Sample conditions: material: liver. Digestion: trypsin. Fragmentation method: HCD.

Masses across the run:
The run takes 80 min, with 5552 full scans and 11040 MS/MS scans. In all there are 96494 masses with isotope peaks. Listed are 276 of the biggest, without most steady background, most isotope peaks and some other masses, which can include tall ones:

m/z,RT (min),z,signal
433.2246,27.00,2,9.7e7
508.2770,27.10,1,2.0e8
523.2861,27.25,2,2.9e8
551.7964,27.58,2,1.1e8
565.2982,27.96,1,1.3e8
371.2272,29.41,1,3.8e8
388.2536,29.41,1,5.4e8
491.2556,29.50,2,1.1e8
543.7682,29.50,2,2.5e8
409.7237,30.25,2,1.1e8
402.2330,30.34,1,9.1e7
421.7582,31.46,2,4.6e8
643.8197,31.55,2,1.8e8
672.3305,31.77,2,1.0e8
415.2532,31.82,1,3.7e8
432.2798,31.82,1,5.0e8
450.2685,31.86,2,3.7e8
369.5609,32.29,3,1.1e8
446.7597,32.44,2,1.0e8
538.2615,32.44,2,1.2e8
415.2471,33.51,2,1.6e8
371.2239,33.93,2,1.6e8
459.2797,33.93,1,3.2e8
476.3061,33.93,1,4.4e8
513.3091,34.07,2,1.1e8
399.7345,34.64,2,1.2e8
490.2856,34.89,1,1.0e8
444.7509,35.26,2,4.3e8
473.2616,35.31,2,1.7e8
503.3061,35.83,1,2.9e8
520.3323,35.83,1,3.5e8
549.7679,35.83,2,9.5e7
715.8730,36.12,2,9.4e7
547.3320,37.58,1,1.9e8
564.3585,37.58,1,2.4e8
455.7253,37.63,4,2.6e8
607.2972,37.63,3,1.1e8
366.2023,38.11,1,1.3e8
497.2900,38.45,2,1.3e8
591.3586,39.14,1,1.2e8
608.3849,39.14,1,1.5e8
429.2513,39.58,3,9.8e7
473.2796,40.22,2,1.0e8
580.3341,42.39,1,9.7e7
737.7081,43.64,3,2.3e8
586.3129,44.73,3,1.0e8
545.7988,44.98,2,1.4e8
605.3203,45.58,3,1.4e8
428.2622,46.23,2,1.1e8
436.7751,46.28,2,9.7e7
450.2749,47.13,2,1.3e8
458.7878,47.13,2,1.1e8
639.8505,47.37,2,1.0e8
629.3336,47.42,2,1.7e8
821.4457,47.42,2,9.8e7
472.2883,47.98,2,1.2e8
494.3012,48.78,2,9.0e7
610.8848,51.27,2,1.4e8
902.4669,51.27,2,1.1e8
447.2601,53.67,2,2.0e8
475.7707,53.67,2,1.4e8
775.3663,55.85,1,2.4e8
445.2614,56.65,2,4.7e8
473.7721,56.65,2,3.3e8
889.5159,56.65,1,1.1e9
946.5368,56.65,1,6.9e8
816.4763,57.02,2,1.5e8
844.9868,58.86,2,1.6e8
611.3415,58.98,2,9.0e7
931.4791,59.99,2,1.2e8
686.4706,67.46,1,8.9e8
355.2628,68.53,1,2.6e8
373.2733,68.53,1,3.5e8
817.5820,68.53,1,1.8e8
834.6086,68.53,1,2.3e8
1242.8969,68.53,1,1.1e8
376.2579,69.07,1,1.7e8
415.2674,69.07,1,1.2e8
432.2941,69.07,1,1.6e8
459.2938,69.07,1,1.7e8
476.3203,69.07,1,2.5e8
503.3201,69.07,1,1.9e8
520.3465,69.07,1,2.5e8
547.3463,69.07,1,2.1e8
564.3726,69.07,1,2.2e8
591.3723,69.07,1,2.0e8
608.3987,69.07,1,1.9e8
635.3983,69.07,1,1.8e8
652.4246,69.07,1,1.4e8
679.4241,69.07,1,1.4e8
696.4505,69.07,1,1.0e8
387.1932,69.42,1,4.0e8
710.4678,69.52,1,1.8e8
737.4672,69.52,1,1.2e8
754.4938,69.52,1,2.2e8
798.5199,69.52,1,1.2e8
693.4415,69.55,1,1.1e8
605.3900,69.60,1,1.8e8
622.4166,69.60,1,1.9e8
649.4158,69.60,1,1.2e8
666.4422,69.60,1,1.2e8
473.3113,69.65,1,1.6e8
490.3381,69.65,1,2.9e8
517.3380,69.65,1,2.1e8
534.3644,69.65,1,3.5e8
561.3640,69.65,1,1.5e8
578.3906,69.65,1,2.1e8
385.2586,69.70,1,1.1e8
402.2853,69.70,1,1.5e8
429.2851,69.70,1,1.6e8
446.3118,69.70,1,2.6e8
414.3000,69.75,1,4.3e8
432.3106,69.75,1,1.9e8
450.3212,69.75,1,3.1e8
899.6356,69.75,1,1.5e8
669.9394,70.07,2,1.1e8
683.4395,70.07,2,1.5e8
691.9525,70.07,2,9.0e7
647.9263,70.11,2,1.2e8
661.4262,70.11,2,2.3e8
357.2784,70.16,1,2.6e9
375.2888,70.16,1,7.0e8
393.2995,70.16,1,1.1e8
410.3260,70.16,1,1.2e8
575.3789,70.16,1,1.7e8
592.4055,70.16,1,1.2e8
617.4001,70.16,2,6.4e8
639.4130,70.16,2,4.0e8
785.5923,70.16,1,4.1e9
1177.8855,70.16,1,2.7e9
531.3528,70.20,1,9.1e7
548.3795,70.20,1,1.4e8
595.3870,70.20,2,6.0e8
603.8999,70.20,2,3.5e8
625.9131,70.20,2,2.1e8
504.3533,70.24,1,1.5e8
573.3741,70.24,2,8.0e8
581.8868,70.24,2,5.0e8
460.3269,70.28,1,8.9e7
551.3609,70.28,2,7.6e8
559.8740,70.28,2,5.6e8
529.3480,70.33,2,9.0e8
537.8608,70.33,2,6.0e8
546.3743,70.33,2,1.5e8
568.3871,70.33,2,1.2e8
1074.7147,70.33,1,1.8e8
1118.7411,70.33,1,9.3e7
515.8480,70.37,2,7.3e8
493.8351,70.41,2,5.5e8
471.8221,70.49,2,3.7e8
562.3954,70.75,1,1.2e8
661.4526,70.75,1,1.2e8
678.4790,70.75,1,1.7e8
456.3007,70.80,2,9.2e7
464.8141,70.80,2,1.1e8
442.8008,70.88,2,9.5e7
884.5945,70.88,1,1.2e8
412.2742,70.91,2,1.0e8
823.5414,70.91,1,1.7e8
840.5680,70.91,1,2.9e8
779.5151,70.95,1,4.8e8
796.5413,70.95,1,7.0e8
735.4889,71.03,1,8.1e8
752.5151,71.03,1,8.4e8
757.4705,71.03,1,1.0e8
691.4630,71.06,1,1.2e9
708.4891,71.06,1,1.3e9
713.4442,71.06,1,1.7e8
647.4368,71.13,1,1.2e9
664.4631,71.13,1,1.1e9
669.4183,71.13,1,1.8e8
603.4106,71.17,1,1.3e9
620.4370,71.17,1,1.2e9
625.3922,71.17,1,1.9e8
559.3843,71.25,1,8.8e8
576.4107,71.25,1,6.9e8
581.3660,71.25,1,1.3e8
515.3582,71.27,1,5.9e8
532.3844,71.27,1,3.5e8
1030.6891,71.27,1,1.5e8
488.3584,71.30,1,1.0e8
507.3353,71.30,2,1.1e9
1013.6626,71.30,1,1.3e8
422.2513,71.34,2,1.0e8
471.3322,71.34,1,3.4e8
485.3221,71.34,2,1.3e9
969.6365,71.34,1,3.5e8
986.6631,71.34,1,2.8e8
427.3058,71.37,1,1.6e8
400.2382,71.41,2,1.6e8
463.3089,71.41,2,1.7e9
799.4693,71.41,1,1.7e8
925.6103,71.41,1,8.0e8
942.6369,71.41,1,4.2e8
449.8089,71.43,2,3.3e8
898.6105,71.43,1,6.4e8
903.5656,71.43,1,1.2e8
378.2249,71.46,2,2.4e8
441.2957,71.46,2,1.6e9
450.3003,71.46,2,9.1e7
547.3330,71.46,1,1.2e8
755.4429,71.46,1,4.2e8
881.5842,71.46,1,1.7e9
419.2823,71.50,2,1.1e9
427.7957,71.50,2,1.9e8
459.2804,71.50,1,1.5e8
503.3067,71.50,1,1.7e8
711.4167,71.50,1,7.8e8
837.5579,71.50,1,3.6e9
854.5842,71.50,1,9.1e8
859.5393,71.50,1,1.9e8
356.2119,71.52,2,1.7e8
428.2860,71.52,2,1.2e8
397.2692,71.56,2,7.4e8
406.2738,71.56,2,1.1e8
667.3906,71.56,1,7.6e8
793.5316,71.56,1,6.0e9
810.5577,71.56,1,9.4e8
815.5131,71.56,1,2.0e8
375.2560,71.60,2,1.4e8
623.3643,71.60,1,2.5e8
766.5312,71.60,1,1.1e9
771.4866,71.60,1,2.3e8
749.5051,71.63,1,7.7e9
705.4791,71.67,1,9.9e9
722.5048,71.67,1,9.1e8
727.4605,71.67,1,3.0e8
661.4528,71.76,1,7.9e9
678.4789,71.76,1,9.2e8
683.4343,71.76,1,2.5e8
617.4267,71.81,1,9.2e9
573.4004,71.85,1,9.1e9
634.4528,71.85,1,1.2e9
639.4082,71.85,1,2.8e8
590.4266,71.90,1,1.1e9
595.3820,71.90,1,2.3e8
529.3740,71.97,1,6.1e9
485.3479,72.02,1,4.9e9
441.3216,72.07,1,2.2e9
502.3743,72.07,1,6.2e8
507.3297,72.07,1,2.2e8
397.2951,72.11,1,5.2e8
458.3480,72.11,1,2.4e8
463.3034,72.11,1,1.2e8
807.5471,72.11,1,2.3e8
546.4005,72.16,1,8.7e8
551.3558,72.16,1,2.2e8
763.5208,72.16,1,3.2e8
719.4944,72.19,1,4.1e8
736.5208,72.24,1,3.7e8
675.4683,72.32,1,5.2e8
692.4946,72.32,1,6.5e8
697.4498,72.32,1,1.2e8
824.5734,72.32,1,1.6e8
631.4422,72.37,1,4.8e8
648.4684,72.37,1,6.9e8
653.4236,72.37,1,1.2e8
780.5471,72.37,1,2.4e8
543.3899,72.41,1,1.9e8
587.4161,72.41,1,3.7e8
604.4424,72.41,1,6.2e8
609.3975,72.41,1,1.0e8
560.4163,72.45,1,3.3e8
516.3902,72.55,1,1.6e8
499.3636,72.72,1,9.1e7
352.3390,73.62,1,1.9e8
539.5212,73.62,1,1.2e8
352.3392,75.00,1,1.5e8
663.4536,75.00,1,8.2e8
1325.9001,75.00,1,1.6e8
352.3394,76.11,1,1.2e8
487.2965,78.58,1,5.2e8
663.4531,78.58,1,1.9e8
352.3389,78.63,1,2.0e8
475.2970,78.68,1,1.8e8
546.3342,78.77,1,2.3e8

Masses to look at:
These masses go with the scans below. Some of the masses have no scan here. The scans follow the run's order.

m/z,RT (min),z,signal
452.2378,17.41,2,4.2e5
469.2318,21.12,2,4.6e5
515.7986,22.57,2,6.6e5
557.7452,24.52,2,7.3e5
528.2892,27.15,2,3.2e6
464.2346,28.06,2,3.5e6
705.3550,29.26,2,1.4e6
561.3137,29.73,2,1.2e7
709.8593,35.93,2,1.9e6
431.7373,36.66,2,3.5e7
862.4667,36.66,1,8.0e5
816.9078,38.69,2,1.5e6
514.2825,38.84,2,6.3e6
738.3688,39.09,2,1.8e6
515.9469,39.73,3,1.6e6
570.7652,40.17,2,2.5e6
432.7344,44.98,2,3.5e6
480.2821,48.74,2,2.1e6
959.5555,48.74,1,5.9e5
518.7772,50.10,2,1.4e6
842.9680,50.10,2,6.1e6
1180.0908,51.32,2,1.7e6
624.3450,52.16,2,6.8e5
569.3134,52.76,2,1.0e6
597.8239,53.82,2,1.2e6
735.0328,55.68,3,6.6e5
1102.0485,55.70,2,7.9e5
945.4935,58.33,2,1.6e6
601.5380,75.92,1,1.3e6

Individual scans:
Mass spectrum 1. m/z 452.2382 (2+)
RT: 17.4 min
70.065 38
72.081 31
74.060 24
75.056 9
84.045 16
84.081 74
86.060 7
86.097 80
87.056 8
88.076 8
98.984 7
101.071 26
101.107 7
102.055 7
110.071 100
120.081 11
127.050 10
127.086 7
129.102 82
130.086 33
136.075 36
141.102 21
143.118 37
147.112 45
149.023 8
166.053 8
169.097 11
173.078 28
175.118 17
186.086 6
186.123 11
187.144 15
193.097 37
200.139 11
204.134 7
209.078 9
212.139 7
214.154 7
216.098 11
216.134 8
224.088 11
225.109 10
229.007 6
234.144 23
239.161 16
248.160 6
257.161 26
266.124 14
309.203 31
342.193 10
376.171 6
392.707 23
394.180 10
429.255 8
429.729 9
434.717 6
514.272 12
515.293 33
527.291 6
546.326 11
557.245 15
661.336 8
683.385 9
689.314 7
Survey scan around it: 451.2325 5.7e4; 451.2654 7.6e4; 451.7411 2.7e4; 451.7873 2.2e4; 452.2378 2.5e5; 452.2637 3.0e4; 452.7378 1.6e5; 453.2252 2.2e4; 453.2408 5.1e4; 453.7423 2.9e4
Rank 1: HQQYLSK
Match confidence: 0.95
Assignments: 110.07 = H immonium, 129.10 = y1-18, 86.10 = L/I immonium, 84.08 = K-17 immonium, 147.11 = y1, 136.08 = Y immonium, 130.09 = y1-17, 101.07 = Q immonium, 234.14 = y2, 84.05 = Q-17 immonium, 557.25 = b4, 266.12 = b2, 394.18 = b3, 216.13 = y2-18, 101.11 = K immonium, 376.17 = b3-18

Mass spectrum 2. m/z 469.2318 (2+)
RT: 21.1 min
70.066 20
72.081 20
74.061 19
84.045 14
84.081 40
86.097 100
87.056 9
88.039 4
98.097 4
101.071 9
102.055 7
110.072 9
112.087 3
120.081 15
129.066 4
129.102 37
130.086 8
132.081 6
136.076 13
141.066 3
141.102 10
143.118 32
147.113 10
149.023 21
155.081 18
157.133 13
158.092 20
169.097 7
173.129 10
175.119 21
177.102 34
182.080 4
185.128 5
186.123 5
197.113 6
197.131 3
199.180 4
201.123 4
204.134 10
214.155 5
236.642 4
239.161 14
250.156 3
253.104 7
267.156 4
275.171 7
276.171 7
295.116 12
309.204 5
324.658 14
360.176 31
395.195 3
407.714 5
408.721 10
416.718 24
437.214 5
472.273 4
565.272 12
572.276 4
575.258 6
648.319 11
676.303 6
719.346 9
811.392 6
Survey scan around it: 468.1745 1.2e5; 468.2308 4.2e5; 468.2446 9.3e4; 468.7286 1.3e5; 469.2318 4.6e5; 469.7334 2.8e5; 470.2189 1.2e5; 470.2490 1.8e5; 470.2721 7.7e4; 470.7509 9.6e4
Rank 1: [+57.0215]-IAMGAFDR
Match confidence: 0.20
Lower-ranked matches: IAM[+57.0215]GAFDR - 0.15
The peaks do not settle the modification site.
Assignments for the first candidate: 86.10 = L/I immonium, 143.12 = a1, 175.12 = y1, 158.09 = y1-17, 120.08 = F immonium, 565.27 = y5, 648.32 = b6, 437.21 = y3, 214.16 = a2, 88.04 = D immonium, 112.09 = R-17 immonium

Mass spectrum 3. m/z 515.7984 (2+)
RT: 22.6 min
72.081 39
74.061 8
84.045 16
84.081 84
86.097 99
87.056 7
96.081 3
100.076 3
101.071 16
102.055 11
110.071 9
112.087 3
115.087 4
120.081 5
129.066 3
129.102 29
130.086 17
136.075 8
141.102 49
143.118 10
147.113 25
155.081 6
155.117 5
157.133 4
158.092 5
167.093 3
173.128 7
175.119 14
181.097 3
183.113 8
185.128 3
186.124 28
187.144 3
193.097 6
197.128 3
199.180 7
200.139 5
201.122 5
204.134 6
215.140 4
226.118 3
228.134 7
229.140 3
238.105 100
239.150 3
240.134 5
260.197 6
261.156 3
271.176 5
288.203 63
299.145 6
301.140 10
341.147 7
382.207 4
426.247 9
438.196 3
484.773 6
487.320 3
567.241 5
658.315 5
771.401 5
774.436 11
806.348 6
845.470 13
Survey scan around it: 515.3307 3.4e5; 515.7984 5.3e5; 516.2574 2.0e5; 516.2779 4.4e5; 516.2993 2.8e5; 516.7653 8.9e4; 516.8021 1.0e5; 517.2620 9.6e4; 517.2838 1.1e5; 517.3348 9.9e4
Rank 1: [+57.0215]-KATADNLIK
Match confidence: 0.70
Lower-ranked matches: K[+57.0215]ATADNLIK - 0.15
The peaks do not settle the modification site.
Assignments for the first candidate: 86.10 = L/I immonium, 84.08 = K-17 immonium, 129.10 = y1-18, 186.12 = b1, 147.11 = y1, 130.09 = y1-17, 845.47 = y8, 774.44 = y7, 74.06 = T immonium, 87.06 = N immonium, 260.20 = y2, 658.32 = b6, 771.40 = b7, 240.13 = b2-17, 487.32 = y4, 239.15 = b2-18

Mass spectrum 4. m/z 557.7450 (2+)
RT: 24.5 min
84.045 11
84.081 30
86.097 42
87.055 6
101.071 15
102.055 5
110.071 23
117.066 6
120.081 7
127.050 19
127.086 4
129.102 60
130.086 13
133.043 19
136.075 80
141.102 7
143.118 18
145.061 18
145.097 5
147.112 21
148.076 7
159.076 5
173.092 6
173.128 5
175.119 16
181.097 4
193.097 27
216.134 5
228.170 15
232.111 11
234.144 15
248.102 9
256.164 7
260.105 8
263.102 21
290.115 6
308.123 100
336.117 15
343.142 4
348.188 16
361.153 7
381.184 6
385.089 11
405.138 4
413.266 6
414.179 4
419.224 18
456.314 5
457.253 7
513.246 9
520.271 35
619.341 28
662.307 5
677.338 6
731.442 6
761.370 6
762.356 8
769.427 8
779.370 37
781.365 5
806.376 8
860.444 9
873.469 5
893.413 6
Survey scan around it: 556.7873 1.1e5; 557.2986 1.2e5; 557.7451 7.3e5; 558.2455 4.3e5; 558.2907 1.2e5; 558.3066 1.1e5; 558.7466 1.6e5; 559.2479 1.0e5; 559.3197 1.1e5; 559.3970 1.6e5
Rank 1: [+57.0215]-DYC[+57.0215]VTANSK
Match confidence: 0.70
Assignments: 308.12 = a2, 136.08 = Y immonium, 129.10 = y1-18, 779.37 = y7, 520.27 = y5, 84.08 = K-17 immonium, 619.34 = y6, 147.11 = y1, 133.04 = C(cam) immonium, 145.06 = a1, 419.22 = y4, 348.19 = y3, 336.12 = b2, 234.14 = y2, 130.09 = y1-17, 232.11 = internal-C[+57.0215]V-28, 260.11 = internal-C[+57.0215]V, 361.15 = internal-C[+57.0215]VT, 173.09 = internal-TA, 381.18 = y7-18^2, 87.06 = N immonium, 145.10 = internal-TA-28, 216.13 = y2-18, 343.14 = internal-C[+57.0215]VT-18

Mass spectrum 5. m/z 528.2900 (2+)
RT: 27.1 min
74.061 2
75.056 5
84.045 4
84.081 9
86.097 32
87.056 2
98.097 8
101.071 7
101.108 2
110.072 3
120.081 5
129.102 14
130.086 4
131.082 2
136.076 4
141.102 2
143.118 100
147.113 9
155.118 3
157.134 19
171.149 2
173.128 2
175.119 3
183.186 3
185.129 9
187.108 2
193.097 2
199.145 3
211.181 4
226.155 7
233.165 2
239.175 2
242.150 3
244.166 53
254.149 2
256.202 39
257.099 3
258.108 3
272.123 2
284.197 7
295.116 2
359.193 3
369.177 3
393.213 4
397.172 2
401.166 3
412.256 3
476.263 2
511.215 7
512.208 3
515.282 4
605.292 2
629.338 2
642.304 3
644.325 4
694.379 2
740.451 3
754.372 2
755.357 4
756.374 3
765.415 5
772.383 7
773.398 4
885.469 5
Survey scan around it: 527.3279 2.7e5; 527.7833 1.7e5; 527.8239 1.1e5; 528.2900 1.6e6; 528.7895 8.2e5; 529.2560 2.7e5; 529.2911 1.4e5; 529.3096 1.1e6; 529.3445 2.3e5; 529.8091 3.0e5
Rank 1: [+57.0215]-ILQEGVDPK
Match confidence: 0.90
Assignments: 143.12 = a1, 244.17 = y2, 256.20 = a2, 86.10 = L/I immonium, 129.10 = y1-18, 147.11 = y1, 84.08 = K-17 immonium, 226.16 = y2-18, 284.20 = b2, 772.38 = y7, 101.07 = Q immonium, 885.47 = y8, 755.36 = y7-17, 644.33 = y6, 515.28 = y5, 84.05 = E-18 immonium, 130.09 = y1-17, 369.18 = internal-GVDP, 258.11 = internal-QE, 242.15 = internal-LQ, 359.19 = y3, 401.17 = internal-EGVD, 412.26 = b3, 272.12 = internal-GVD, 754.37 = y7-18, 101.11 = K immonium

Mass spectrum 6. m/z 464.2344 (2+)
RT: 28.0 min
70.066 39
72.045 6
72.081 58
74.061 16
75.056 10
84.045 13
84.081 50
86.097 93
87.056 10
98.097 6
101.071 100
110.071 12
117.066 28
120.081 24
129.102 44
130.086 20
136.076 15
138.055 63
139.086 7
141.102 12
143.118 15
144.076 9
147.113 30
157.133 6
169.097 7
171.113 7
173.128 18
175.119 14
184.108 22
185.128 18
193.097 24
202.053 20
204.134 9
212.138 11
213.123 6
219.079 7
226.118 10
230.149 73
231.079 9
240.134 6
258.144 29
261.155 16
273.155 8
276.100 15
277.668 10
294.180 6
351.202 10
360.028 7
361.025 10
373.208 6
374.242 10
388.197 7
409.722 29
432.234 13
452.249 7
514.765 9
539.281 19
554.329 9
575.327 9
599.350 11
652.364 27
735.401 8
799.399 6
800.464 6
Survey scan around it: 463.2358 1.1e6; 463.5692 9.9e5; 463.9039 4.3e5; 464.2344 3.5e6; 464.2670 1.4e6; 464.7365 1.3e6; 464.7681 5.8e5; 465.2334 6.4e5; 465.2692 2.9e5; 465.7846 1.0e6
Rank 1: [+57.0215]-AM[+15.9949]LSTGFK
Match confidence: 0.75
Assignments: 101.07 = a1, 86.10 = L/I immonium, 84.08 = K-17 immonium, 129.10 = y1-18, 147.11 = y1, 652.36 = y6, 120.08 = F immonium, 130.09 = y1-17, 539.28 = y5, 74.06 = T immonium, 276.10 = b2, 432.23 = parent-64^2, 351.20 = y3, 735.40 = y7-64, 452.25 = y4, 294.18 = y2, 799.40 = y7

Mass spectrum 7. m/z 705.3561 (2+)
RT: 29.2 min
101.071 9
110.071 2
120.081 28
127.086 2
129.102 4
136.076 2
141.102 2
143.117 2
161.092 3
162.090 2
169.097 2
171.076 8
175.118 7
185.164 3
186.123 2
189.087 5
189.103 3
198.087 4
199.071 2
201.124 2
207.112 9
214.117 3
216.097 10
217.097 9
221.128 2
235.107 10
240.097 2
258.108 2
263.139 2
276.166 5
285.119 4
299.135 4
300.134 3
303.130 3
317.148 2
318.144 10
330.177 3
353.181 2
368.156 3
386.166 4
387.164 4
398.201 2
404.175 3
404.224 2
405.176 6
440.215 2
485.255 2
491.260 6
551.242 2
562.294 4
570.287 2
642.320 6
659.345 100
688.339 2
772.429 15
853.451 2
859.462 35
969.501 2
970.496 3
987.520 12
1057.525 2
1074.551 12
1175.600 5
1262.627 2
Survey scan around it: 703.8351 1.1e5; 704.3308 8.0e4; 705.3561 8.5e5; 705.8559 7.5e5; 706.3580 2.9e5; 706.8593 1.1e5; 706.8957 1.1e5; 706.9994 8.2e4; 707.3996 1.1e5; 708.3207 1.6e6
Rank 1: FSTSQSLPASQTR
Match confidence: 0.99
Assignments: 659.35 = y6, 859.46 = y8, 120.08 = F immonium, 772.43 = y7, 987.52 = y9, 1074.55 = y10, 235.11 = b2, 318.14 = b3-18, 216.10 = internal-SQ, 207.11 = a2, 217.10 = b2-18, 101.07 = Q immonium, 171.08 = internal-ST-18, 175.12 = y1, 405.18 = b4-18, 491.26 = y4, 642.32 = y6-17, 276.17 = y2, 1175.60 = y11, 189.09 = internal-ST, 198.09 = internal-SQ-18, 285.12 = internal-SQS-18, 562.29 = y5, 970.50 = y9-17, 161.09 = internal-ST-28, 330.18 = y6^2, 404.18 = internal-STSQ, 303.13 = internal-SQS, 551.24 = b5, 1262.63 = y12, 404.22 = y3, 1057.53 = y10-17, 485.26 = y9-18^2, 169.10 = internal-PA, 141.10 = internal-PA-28, 969.50 = y9-18, 201.12 = internal-SL

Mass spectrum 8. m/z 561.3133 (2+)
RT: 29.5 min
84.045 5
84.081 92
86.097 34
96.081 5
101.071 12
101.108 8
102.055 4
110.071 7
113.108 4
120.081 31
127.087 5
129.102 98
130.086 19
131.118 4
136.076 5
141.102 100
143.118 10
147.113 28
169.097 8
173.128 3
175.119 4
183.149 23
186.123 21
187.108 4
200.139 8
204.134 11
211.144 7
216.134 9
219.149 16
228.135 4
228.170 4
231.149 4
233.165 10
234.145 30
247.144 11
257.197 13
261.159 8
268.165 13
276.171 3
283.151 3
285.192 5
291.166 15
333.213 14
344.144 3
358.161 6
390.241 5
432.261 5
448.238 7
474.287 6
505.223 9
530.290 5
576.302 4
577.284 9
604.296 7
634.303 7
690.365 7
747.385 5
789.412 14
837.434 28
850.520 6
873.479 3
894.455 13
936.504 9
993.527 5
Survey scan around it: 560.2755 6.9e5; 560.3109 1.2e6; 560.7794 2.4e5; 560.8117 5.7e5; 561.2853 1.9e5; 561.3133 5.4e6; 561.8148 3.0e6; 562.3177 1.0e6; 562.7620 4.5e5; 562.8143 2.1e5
Rank 1: [+57.0215]-KVFIEDVSK
Match confidence: 0.75
Assignments: 129.10 = y1-18, 84.08 = K-17 immonium, 86.10 = L/I immonium, 120.08 = F immonium, 234.15 = y2, 837.43 = y7, 147.11 = y1, 186.12 = b1, 130.09 = y1-17, 789.41 = b6, 333.21 = y3, 257.20 = a2, 268.17 = b2-17, 216.13 = y2-18, 577.28 = y5, 936.50 = y8, 101.11 = K immonium, 448.24 = y4, 690.37 = y6, 358.16 = internal-IED, 84.05 = E-18 immonium, 432.26 = b3, 285.19 = b2, 102.06 = E immonium, 344.14 = internal-EDV

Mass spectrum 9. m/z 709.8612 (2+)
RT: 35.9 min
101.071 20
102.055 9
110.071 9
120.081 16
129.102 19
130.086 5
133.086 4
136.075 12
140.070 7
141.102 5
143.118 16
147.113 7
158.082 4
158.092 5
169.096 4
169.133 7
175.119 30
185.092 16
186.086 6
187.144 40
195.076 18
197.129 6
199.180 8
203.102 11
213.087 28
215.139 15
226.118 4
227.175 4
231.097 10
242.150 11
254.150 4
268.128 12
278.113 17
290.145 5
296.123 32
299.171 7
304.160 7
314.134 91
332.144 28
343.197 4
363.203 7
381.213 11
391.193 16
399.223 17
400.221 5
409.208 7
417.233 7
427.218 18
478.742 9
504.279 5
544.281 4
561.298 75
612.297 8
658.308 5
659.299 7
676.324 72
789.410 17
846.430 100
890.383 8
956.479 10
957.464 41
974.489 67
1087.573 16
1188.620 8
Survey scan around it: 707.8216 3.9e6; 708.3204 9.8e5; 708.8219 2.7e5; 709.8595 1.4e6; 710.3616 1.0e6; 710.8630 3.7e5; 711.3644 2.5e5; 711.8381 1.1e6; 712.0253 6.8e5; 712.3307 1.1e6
Rank 1: ETTIQGLDGLSER
Match confidence: 0.99
Assignments: 846.43 = y8, 314.13 = b3-18, 561.30 = y5, 676.32 = y6, 974.49 = y9, 957.46 = y9-17, 187.14 = internal-TI-28, 175.12 = y1, 213.09 = b2-18, 332.14 = b3, 101.07 = Q immonium, 427.22 = b4-18, 399.22 = internal-LDGL, 789.41 = y7, 391.19 = y3, 1087.57 = y10, 215.14 = internal-TI, 203.10 = a2, 242.15 = internal-IQ, 231.10 = b2, 956.48 = y9-18, 102.06 = a1, 478.74 = y9-18^2, 1188.62 = y11, 612.30 = b6-18, 304.16 = y2, 299.17 = internal-IQG, 659.30 = y6-17, 186.09 = internal-QG, 197.13 = internal-TI-18, 658.31 = y6-18, 158.09 = y1-17, 504.28 = y4, 400.22 = internal-TIQG, 343.20 = internal-TIQ

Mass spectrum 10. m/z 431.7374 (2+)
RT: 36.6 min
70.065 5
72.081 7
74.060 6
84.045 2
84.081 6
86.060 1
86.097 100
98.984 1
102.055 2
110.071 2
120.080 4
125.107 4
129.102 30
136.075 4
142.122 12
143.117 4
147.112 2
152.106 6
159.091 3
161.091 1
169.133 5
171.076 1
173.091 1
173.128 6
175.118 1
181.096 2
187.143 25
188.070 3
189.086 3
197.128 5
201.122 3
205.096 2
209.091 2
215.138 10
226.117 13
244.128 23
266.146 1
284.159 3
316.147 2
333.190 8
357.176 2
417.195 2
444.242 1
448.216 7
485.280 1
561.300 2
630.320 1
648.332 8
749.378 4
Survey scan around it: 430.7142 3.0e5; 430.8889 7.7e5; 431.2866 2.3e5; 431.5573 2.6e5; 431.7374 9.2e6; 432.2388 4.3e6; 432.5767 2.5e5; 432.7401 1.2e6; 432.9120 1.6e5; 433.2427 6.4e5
Rank 1: LTSIDKW
Match confidence: 0.99
Assignments: 86.10 = L/I immonium, 187.14 = a2, 244.13 = internal-DK, 215.14 = b2, 333.19 = y2, 648.33 = y5, 448.22 = y3, 84.08 = K-17 immonium, 173.13 = internal-SI-28, 74.06 = T immonium, 197.13 = b2-18, 749.38 = y6, 201.12 = internal-SI, 284.16 = b3-18, 159.09 = W immonium, 189.09 = internal-TS, 316.15 = internal-SID, 561.30 = y4, 417.20 = internal-TSID, 205.10 = y1, 444.24 = internal-SIDK, 161.09 = internal-TS-28, 630.32 = y5-18, 171.08 = internal-TS-18

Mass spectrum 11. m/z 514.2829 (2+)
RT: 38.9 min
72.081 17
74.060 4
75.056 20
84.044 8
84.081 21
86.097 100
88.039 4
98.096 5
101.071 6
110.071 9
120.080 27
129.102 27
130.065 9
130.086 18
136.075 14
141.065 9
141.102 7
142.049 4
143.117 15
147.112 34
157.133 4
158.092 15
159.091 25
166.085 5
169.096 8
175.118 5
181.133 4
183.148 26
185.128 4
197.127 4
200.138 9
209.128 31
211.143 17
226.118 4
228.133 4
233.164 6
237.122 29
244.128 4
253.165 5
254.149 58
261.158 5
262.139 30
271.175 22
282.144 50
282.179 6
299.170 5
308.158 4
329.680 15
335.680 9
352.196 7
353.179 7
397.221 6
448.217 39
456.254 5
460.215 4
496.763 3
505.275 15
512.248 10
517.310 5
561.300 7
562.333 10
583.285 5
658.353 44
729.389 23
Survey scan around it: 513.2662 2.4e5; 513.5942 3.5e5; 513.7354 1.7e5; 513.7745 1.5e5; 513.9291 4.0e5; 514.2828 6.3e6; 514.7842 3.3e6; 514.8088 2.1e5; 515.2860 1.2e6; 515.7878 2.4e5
Rank 1: [+57.0215]-QLAPIWDK
Match confidence: 0.40
Assignments: 86.10 = L/I immonium, 282.14 = b2-17, 658.35 = y5, 448.22 = y3, 147.11 = y1, 262.14 = y2, 129.10 = y1-18, 183.15 = internal-PI-28, 159.09 = W immonium, 729.39 = y6, 271.18 = a2, 84.08 = K-17 immonium, 130.09 = y1-17, 211.14 = internal-PI, 505.28 = parent-18^2, 329.68 = y5^2, 158.09 = a1, 562.33 = b5-18, 512.25 = internal-PIWD, 84.04 = Q-17 immonium, 169.10 = internal-AP, 141.10 = internal-AP-28, 352.20 = b3-18, 561.30 = y4, 353.18 = b3-17, 282.18 = internal-LAP, 397.22 = internal-PIW, 101.07 = Q immonium, 299.17 = b2, 88.04 = D immonium, 157.13 = internal-LA-28, 185.13 = internal-LA, 244.13 = y2-18

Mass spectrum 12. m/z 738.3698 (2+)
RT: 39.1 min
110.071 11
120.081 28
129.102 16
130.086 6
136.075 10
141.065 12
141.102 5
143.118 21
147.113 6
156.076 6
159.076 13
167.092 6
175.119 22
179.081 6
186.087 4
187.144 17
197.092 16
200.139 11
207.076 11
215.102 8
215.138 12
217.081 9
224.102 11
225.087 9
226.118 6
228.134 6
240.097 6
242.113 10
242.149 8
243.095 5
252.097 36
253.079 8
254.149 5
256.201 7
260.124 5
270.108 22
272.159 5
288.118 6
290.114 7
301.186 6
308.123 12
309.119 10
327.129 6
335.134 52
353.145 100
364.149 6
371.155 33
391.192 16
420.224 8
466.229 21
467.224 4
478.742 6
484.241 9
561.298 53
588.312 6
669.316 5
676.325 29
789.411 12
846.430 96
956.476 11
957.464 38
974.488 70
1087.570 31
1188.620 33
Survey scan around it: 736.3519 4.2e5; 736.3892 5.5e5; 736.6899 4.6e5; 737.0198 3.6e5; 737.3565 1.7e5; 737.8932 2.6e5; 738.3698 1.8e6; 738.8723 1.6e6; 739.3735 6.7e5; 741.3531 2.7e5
Relative to scan 9, the neutral mass is about 57.02 Da heavier. Recurring here: scan 9's y3, y5, y6, y7, y8, y9, y10 and y11. Moved by the same mass: scan 9's b2 to 288.12.
Rank 1: [+57.0215]-ETTIQGLDGLSER
Match confidence: 0.60
Lower-ranked matches: E[+57.0215]TTIQGLDGLSER - 0.05
The peaks do not settle the modification site.
Assignments for the first candidate: 846.43 = y8, 974.49 = y9, 561.30 = y5, 957.46 = y9-17, 1188.62 = y11, 371.16 = b3-18, 1087.57 = y10, 676.33 = y6, 175.12 = y1, 270.11 = b2-18, 187.14 = internal-TI-28, 391.19 = y3, 159.08 = a1, 789.41 = y7, 215.14 = internal-TI, 956.48 = y9-18, 217.08 = internal-SE, 484.24 = b4-18, 242.15 = internal-IQ, 478.74 = y9-18^2, 288.12 = b2, 669.32 = b6-18, 260.12 = a2, 186.09 = internal-QG

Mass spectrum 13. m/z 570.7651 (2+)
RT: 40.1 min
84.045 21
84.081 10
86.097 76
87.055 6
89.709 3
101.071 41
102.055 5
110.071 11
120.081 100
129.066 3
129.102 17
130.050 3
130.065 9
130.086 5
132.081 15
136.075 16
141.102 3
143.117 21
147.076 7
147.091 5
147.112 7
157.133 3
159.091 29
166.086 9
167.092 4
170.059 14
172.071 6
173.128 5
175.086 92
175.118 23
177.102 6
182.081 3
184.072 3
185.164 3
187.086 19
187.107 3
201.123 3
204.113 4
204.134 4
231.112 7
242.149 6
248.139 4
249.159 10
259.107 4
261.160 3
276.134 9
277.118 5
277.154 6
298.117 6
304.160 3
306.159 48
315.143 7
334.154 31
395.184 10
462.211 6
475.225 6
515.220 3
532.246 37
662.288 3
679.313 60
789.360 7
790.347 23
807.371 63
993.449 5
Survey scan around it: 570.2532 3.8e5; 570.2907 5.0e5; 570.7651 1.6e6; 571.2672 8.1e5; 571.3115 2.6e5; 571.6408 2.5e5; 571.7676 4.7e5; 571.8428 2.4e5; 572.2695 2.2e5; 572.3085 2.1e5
Rank 1: FWQFGGNER
Match confidence: 0.99
Assignments: 120.08 = F immonium, 807.37 = y7, 679.31 = y6, 306.16 = a2, 101.07 = Q immonium, 532.25 = y5, 334.15 = b2, 159.09 = W immonium, 175.12 = y1, 790.35 = y7-17, 84.05 = E-18 immonium, 395.18 = y7-18^2, 276.13 = internal-QF, 789.36 = y7-18, 315.14 = internal-WQ, 87.06 = N immonium, 462.21 = b3, 172.07 = internal-GN, 475.23 = y4, 102.06 = E immonium, 993.45 = y8, 248.14 = internal-QF-28, 304.16 = y2, 515.22 = y5-17, 662.29 = y6-17

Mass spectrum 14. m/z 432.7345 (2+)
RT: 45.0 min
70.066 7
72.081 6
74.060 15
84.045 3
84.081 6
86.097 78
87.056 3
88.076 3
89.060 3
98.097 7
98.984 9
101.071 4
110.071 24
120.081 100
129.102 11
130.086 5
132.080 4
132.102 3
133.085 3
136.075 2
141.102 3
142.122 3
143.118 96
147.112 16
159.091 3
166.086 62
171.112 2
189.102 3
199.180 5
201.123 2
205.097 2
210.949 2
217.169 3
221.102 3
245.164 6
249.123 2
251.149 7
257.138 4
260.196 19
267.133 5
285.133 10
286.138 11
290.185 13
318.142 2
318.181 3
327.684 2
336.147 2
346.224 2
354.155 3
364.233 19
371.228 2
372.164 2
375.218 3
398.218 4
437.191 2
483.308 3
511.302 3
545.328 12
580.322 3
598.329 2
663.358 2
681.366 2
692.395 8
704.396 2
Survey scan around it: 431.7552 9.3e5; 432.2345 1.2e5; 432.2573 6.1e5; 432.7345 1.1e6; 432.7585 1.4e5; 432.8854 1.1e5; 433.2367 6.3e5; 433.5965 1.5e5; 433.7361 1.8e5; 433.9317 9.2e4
Rank 1: LLHFSTF
Match confidence: 0.85
Assignments: 120.08 = F immonium, 86.10 = L/I immonium, 166.09 = y1, 110.07 = H immonium, 364.23 = b3, 74.06 = T immonium, 285.13 = internal-HF, 251.15 = internal-LH, 267.13 = y2, 199.18 = a2, 257.14 = internal-HF-28, 398.22 = internal-LHF, 511.30 = b4, 580.32 = b5-18, 354.16 = internal-HFS-18, 483.31 = a4, 249.12 = y2-18, 681.37 = b6-18, 598.33 = b5, 372.16 = internal-HFS, 346.22 = b3-18

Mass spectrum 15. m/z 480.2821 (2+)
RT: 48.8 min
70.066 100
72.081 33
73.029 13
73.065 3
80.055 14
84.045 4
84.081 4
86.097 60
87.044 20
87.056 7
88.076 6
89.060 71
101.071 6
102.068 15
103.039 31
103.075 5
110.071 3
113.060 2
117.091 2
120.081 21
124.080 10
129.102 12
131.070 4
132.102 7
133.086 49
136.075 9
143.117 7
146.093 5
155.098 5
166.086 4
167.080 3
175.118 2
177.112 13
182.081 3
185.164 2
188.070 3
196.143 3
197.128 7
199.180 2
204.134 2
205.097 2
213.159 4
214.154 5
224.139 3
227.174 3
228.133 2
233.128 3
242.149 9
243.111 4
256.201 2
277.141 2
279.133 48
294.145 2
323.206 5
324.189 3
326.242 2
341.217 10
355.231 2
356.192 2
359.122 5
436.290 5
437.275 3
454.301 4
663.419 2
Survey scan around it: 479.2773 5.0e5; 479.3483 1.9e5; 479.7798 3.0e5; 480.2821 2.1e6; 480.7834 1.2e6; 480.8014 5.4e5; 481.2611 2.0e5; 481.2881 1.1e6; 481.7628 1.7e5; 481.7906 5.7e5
Rank 1: QLVLLNPY
Match confidence: 0.95
Assignments: 70.07 = P immonium, 86.10 = L/I immonium, 279.13 = y2, 72.08 = V immonium, 341.22 = b3, 242.15 = b2, 136.08 = Y immonium, 87.06 = N immonium, 101.07 = a1, 436.29 = b4-18, 214.15 = a2, 323.21 = b3-18, 84.05 = Q-17 immonium, 213.16 = internal-LV, 454.30 = b4, 224.14 = b2-18, 324.19 = b3-17, 182.08 = y1, 227.17 = internal-LL, 437.28 = b4-17, 185.16 = internal-LV-28, 228.13 = internal-LN, 199.18 = internal-LL-28, 663.42 = b6-18, 326.24 = internal-LVL

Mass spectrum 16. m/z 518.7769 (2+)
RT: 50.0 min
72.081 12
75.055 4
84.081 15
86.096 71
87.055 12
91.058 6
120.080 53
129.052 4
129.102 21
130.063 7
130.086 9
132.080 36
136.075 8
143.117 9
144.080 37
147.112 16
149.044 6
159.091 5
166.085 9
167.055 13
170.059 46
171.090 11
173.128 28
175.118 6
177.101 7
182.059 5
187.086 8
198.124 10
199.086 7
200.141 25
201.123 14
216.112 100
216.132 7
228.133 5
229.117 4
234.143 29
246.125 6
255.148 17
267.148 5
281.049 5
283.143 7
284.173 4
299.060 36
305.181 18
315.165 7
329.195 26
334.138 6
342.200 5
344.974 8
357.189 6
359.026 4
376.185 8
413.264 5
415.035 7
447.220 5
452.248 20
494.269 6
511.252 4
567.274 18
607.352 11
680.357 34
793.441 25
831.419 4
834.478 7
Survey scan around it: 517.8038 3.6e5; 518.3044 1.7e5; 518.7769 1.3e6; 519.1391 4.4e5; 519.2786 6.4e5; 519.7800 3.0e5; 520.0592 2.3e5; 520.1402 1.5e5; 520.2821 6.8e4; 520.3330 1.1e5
Rank 1: [+57.0215]-WLLDFASK
Match confidence: 0.90
Assignments: 216.11 = a1, 86.10 = L/I immonium, 120.08 = F immonium, 680.36 = y6, 234.14 = y2, 329.20 = a2, 793.44 = y7, 129.10 = y1-18, 452.25 = y4, 305.18 = y3, 567.27 = y5, 147.11 = y1, 84.08 = K-17 immonium, 201.12 = internal-LD-28, 130.09 = y1-17, 376.19 = internal-LDF, 216.13 = y2-18, 357.19 = b2, 334.14 = internal-DFA, 447.22 = internal-LDFA, 159.09 = W immonium, 342.20 = internal-LLD, 229.12 = internal-LD

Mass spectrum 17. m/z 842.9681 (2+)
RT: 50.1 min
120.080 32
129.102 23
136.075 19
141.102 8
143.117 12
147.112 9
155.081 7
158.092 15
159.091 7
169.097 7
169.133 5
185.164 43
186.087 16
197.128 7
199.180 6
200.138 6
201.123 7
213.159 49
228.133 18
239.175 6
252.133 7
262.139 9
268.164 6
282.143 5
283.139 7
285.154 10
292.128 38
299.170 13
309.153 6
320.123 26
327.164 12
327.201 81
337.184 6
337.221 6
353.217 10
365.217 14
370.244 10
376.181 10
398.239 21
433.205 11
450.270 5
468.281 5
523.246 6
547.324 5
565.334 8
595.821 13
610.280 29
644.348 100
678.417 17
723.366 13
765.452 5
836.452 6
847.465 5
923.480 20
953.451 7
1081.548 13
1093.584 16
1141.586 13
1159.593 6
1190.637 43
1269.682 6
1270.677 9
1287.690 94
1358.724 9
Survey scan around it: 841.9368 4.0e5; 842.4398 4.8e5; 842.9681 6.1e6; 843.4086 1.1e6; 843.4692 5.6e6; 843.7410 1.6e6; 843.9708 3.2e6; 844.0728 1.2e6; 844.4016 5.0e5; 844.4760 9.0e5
Rank 1: VLNAPPGISLISFNDK
Match confidence: 0.99
Assignments: 644.35 = y12^2, 1287.69 = y12, 327.20 = b3, 213.16 = b2, 185.16 = a2, 1190.64 = y11, 120.08 = F immonium, 610.28 = y5, 129.10 = y1-18, 398.24 = b4, 923.48 = y8, 228.13 = internal-LN, 186.09 = internal-NA, 1093.58 = y10, 158.09 = internal-NA-28, 365.22 = internal-PPGI, 595.82 = y11^2, 723.37 = y6, 299.17 = internal-LNA, 370.24 = a4, 376.18 = y3, 147.11 = y1, 262.14 = y2, 1270.68 = y12-18 isotope, 1358.72 = y13, 565.33 = internal-PPGISL, 141.10 = internal-AP-28, 155.08 = internal-PG, 169.10 = internal-AP, 283.14 = internal-NAP, 201.12 = internal-IS, 252.13 = internal-PPG, 1269.68 = y12-18, 836.45 = y7, 523.25 = y4, 268.16 = internal-PGI, 200.14 = internal-LN-28, 468.28 = internal-PGISL

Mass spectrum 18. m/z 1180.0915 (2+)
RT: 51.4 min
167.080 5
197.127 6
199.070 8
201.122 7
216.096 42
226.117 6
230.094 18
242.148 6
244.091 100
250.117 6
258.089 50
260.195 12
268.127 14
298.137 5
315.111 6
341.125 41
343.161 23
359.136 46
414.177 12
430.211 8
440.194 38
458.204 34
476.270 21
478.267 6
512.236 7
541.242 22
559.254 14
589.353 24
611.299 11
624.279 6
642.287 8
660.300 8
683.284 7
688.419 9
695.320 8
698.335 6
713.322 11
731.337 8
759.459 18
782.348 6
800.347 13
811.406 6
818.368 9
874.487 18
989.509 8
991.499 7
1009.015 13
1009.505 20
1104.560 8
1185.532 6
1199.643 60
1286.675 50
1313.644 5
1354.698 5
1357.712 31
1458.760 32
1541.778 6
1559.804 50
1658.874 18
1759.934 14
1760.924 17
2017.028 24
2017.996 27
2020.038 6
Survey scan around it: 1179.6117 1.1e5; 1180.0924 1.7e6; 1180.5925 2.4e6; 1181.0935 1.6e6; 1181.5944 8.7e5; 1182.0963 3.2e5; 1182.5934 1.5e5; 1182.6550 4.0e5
Rank 1: [+57.0215]-GEVPC[+57.0215]TVTTASPLDDAVLSELK
Match confidence: 0.65
Lower-ranked matches: GE[+57.0215]VPC[+57.0215]TVTTASPLDDAVLSELK - 0.05
The peaks do not settle the modification site.
Assignments for the first candidate: 244.09 = b2, 1199.64 = y11, 1286.68 = y12, 258.09 = internal-PC[+57.0215], 1559.80 = y15, 359.14 = internal-PC[+57.0215]T, 216.10 = a2, 341.13 = internal-PC[+57.0215]T-18, 458.20 = internal-VPC[+57.0215]T, 1458.76 = y14, 1357.71 = y13, 589.35 = y5, 343.16 = b3, 476.27 = y4, 874.49 = y8, 230.09 = internal-PC[+57.0215]-28, 759.46 = y7, 1658.87 = y16, 1760.92 = y17 isotope, 559.25 = internal-PC[+57.0215]TVT, 1759.93 = y17, 800.35 = b7, 1009.02 = y19^2, 260.20 = y2, 611.30 = internal-PLDDAV, 688.42 = y6, 989.51 = y9, 660.30 = internal-PC[+57.0215]TVTT, 683.28 = b6-18, 201.12 = internal-TV, 197.13 = internal-VP, 782.35 = b7-18

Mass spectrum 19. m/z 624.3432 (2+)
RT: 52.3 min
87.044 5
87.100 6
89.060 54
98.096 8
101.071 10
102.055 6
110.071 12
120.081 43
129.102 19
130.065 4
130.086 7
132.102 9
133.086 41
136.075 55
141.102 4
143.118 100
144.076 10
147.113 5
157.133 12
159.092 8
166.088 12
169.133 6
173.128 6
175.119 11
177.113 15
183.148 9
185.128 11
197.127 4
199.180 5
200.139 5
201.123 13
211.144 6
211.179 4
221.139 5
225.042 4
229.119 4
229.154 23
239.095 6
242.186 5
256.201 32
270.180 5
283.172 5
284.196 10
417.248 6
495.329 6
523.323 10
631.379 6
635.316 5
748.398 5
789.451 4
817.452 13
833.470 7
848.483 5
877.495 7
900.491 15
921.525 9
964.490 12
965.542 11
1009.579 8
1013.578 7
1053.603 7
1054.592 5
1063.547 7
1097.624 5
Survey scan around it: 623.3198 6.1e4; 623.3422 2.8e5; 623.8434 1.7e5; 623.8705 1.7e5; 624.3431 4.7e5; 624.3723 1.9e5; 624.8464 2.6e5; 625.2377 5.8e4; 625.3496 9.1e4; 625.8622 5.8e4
Rank 1: [+57.0215]-ILM[+15.9949]WTELIR
Match confidence: 0.35
Assignments: 143.12 = a1, 256.20 = a2, 900.49 = y7-64, 817.45 = y6, 964.49 = y7, 175.12 = y1, 284.20 = b2, 159.09 = W immonium, 1013.58 = y8-64, 631.38 = y5, 102.06 = E immonium

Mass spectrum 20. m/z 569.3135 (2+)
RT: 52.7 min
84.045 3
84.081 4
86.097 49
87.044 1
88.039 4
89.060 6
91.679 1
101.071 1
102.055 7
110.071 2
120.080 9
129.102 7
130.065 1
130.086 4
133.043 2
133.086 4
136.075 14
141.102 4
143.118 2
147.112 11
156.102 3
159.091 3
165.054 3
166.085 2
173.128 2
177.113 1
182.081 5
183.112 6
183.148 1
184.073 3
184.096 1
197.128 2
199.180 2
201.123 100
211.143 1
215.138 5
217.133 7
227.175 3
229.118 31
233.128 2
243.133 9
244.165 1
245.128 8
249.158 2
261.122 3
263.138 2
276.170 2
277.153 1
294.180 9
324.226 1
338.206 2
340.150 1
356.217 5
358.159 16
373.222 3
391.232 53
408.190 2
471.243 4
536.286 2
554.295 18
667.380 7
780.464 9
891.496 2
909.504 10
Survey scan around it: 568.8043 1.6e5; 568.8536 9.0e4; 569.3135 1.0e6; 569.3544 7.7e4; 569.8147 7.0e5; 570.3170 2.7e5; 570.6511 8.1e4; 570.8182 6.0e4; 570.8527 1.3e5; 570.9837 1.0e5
Rank 1: DLELLYPFK
Match confidence: 0.99
Assignments: 201.12 = a2, 391.23 = y3, 86.10 = L/I immonium, 229.12 = b2, 554.30 = y4, 358.16 = b3, 136.08 = Y immonium, 147.11 = y1, 909.50 = y7, 780.46 = y6, 243.13 = internal-LE, 120.08 = F immonium, 294.18 = y2, 245.13 = internal-PF, 217.13 = internal-PF-28, 667.38 = y5, 129.10 = y1-18, 102.06 = E immonium, 215.14 = internal-LE-28, 356.22 = internal-LEL, 84.08 = K-17 immonium, 471.24 = b4, 130.09 = y1-17, 88.04 = a1, 84.05 = E-18 immonium, 373.22 = y3-18, 261.12 = internal-YP, 227.18 = internal-LL, 199.18 = internal-LL-28, 338.21 = internal-LEL-18, 891.50 = y7-18, 233.13 = internal-YP-28, 276.17 = y2-18, 536.29 = y4-18, 408.19 = internal-YPF, 277.15 = y2-17, 340.15 = b3-18

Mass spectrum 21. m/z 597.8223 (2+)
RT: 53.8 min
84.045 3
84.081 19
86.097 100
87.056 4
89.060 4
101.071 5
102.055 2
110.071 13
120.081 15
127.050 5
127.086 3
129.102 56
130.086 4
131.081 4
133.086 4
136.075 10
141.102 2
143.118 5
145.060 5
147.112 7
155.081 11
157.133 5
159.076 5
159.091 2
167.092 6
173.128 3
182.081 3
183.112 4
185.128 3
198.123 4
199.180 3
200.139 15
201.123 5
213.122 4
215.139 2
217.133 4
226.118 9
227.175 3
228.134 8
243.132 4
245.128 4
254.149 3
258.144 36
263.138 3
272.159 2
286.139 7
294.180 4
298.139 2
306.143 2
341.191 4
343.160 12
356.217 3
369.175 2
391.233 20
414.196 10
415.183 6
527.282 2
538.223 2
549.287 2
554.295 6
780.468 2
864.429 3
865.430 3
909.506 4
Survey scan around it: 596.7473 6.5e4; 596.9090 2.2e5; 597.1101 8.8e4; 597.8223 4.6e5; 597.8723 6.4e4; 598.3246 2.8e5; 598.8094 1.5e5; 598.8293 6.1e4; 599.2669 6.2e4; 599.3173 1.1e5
Against scan 20, the neutral mass is about 57.02 Da heavier. Shared peaks include scan 20's y1, y2, y3, y4, y6 and y7. Moved by the same mass: scan 20's b2 to 286.14, b3 to 415.18.
Rank 1: [+57.0215]-DLELLYPFK
Match confidence: 0.75
Assignments: 86.10 = L/I immonium, 129.10 = y1-18, 258.14 = a2, 391.23 = y3, 84.08 = K-17 immonium, 120.08 = F immonium, 136.08 = Y immonium, 286.14 = b2, 147.11 = y1, 415.18 = b3, 554.30 = y4, 145.06 = a1, 243.13 = internal-LE, 909.51 = y7, 130.09 = y1-17, 294.18 = y2, 245.13 = internal-PF, 217.13 = internal-PF-28, 199.18 = internal-LL-28, 84.05 = E-18 immonium, 227.18 = internal-LL, 356.22 = internal-LEL, 215.14 = internal-LE-28, 102.06 = E immonium, 780.47 = y6

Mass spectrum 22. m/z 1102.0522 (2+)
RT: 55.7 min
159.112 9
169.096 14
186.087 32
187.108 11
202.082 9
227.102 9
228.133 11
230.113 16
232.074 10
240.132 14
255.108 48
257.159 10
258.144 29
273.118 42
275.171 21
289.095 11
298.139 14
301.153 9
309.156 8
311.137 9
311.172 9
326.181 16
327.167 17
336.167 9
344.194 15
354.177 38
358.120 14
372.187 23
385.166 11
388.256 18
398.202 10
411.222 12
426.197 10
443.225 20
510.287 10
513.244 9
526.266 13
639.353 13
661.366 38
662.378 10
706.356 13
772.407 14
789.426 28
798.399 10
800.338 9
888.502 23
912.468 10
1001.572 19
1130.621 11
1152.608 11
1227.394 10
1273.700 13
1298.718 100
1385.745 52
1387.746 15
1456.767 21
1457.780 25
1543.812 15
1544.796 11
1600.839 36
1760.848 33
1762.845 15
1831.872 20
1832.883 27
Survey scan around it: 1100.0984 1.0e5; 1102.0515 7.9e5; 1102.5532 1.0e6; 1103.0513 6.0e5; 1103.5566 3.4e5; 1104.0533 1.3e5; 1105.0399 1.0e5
Rank 1: ANSVAC[+57.0215]GSASPAELVQC[+57.0215]LLQK
Match confidence: 0.90
Assignments: 1298.72 = y11, 1385.75 = y12, 255.11 = b3-18, 273.12 = b3, 354.18 = b4-18, 661.37 = y5, 1600.84 = y15, 1760.85 = y16, 186.09 = b2, 258.14 = y2-17, 789.43 = y6, 1832.88 = y17 isotope, 1457.78 = y13 isotope, 888.50 = y7, 372.19 = b4, 275.17 = y2, 1456.77 = y13, 1831.87 = y17, 443.23 = b5, 1001.57 = y8, 388.26 = y3, 327.17 = internal-ASPA, 344.19 = a4, 1543.81 = y14, 298.14 = internal-PAE, 772.41 = y14^2, 169.10 = internal-PA, 411.22 = internal-PAEL, 187.11 = internal-SV, 228.13 = internal-VQ, 1130.62 = y9, 289.10 = internal-QC[+57.0215], 426.20 = b5-17, 232.07 = internal-AC[+57.0215], 257.16 = y2-18, 510.29 = internal-PAELV, 800.34 = b9-18, 159.11 = internal-SV-28, 301.15 = internal-NSV, 202.08 = internal-NS

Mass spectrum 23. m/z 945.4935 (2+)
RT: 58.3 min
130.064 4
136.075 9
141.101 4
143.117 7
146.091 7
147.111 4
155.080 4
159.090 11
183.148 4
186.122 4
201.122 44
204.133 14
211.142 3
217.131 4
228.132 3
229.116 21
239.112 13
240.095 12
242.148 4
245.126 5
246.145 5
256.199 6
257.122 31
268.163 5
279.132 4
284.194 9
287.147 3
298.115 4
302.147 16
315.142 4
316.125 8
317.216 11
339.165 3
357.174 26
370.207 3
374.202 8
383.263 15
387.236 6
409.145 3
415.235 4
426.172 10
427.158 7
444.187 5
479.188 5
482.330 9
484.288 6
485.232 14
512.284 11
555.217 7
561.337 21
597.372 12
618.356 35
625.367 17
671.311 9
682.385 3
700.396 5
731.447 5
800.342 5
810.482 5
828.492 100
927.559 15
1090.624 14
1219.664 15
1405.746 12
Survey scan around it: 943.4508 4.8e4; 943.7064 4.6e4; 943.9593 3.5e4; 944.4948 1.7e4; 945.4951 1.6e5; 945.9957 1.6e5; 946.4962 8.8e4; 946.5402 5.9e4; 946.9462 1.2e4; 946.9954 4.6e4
Rank 1: DIQQWEYVPLGPFLGK
Match confidence: 0.99
Assignments: 828.49 = y8, 201.12 = a2, 618.36 = y6, 257.12 = internal-QQ, 357.17 = b3, 561.34 = y5, 229.12 = b2, 625.37 = internal-PLGPFL, 302.15 = internal-GPF, 1219.66 = y11, 927.56 = y9, 485.23 = b4, 204.13 = y2, 1090.62 = y10, 1405.75 = y12, 159.09 = W immonium, 317.22 = y3, 512.28 = internal-PLGPF, 426.17 = internal-QWE-18, 671.31 = b5, 136.08 = Y immonium, 316.13 = internal-WE, 245.13 = internal-PF, 444.19 = internal-QWE, 268.16 = internal-PLG, 479.19 = internal-WEY, 731.45 = y7, 315.14 = internal-QW, 298.12 = internal-WE-18, 183.15 = internal-PL-28, 186.12 = y2-18, 217.13 = internal-PF-28, 242.15 = internal-IQ, 155.08 = internal-GP, 147.11 = y1, 211.14 = internal-PL, 370.21 = internal-IQQ, 339.17 = b3-18, 287.15 = internal-QW-28

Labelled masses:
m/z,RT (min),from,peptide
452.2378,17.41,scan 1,HQQYLSK
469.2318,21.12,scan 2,[+57.0215]-IAMGAFDR (only a guess)
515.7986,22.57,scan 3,[+57.0215]-KATADNLIK (site uncertain)
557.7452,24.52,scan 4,[+57.0215]-DYC[+57.0215]VTANSK (uncertain)
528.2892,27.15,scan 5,[+57.0215]-ILQEGVDPK
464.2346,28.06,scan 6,[+57.0215]-AM[+15.9949]LSTGFK (uncertain)
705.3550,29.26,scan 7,FSTSQSLPASQTR
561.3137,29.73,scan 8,[+57.0215]-KVFIEDVSK (uncertain)
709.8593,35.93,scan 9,ETTIQGLDGLSER
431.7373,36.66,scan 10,LTSIDKW
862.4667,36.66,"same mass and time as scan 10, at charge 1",LTSIDKW
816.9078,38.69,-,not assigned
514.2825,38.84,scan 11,[+57.0215]-QLAPIWDK (only a guess)
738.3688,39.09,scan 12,[+57.0215]-ETTIQGLDGLSER (uncertain)
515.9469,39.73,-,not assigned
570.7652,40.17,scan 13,FWQFGGNER
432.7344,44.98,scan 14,LLHFSTF
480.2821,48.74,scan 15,QLVLLNPY
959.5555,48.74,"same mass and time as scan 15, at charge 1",QLVLLNPY
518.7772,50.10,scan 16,[+57.0215]-WLLDFASK
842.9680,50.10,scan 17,VLNAPPGISLISFNDK
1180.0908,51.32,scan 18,[+57.0215]-GEVPC[+57.0215]TVTTASPLDDAVLSELK (uncertain)
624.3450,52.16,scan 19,[+57.0215]-ILM[+15.9949]WTELIR (only a guess)
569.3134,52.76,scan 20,DLELLYPFK
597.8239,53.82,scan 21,[+57.0215]-DLELLYPFK (uncertain)
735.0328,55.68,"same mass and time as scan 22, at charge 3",ANSVAC[+57.0215]GSASPAELVQC[+57.0215]LLQK
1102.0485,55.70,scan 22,ANSVAC[+57.0215]GSASPAELVQC[+57.0215]LLQK
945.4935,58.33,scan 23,DIQQWEYVPLGPFLGK
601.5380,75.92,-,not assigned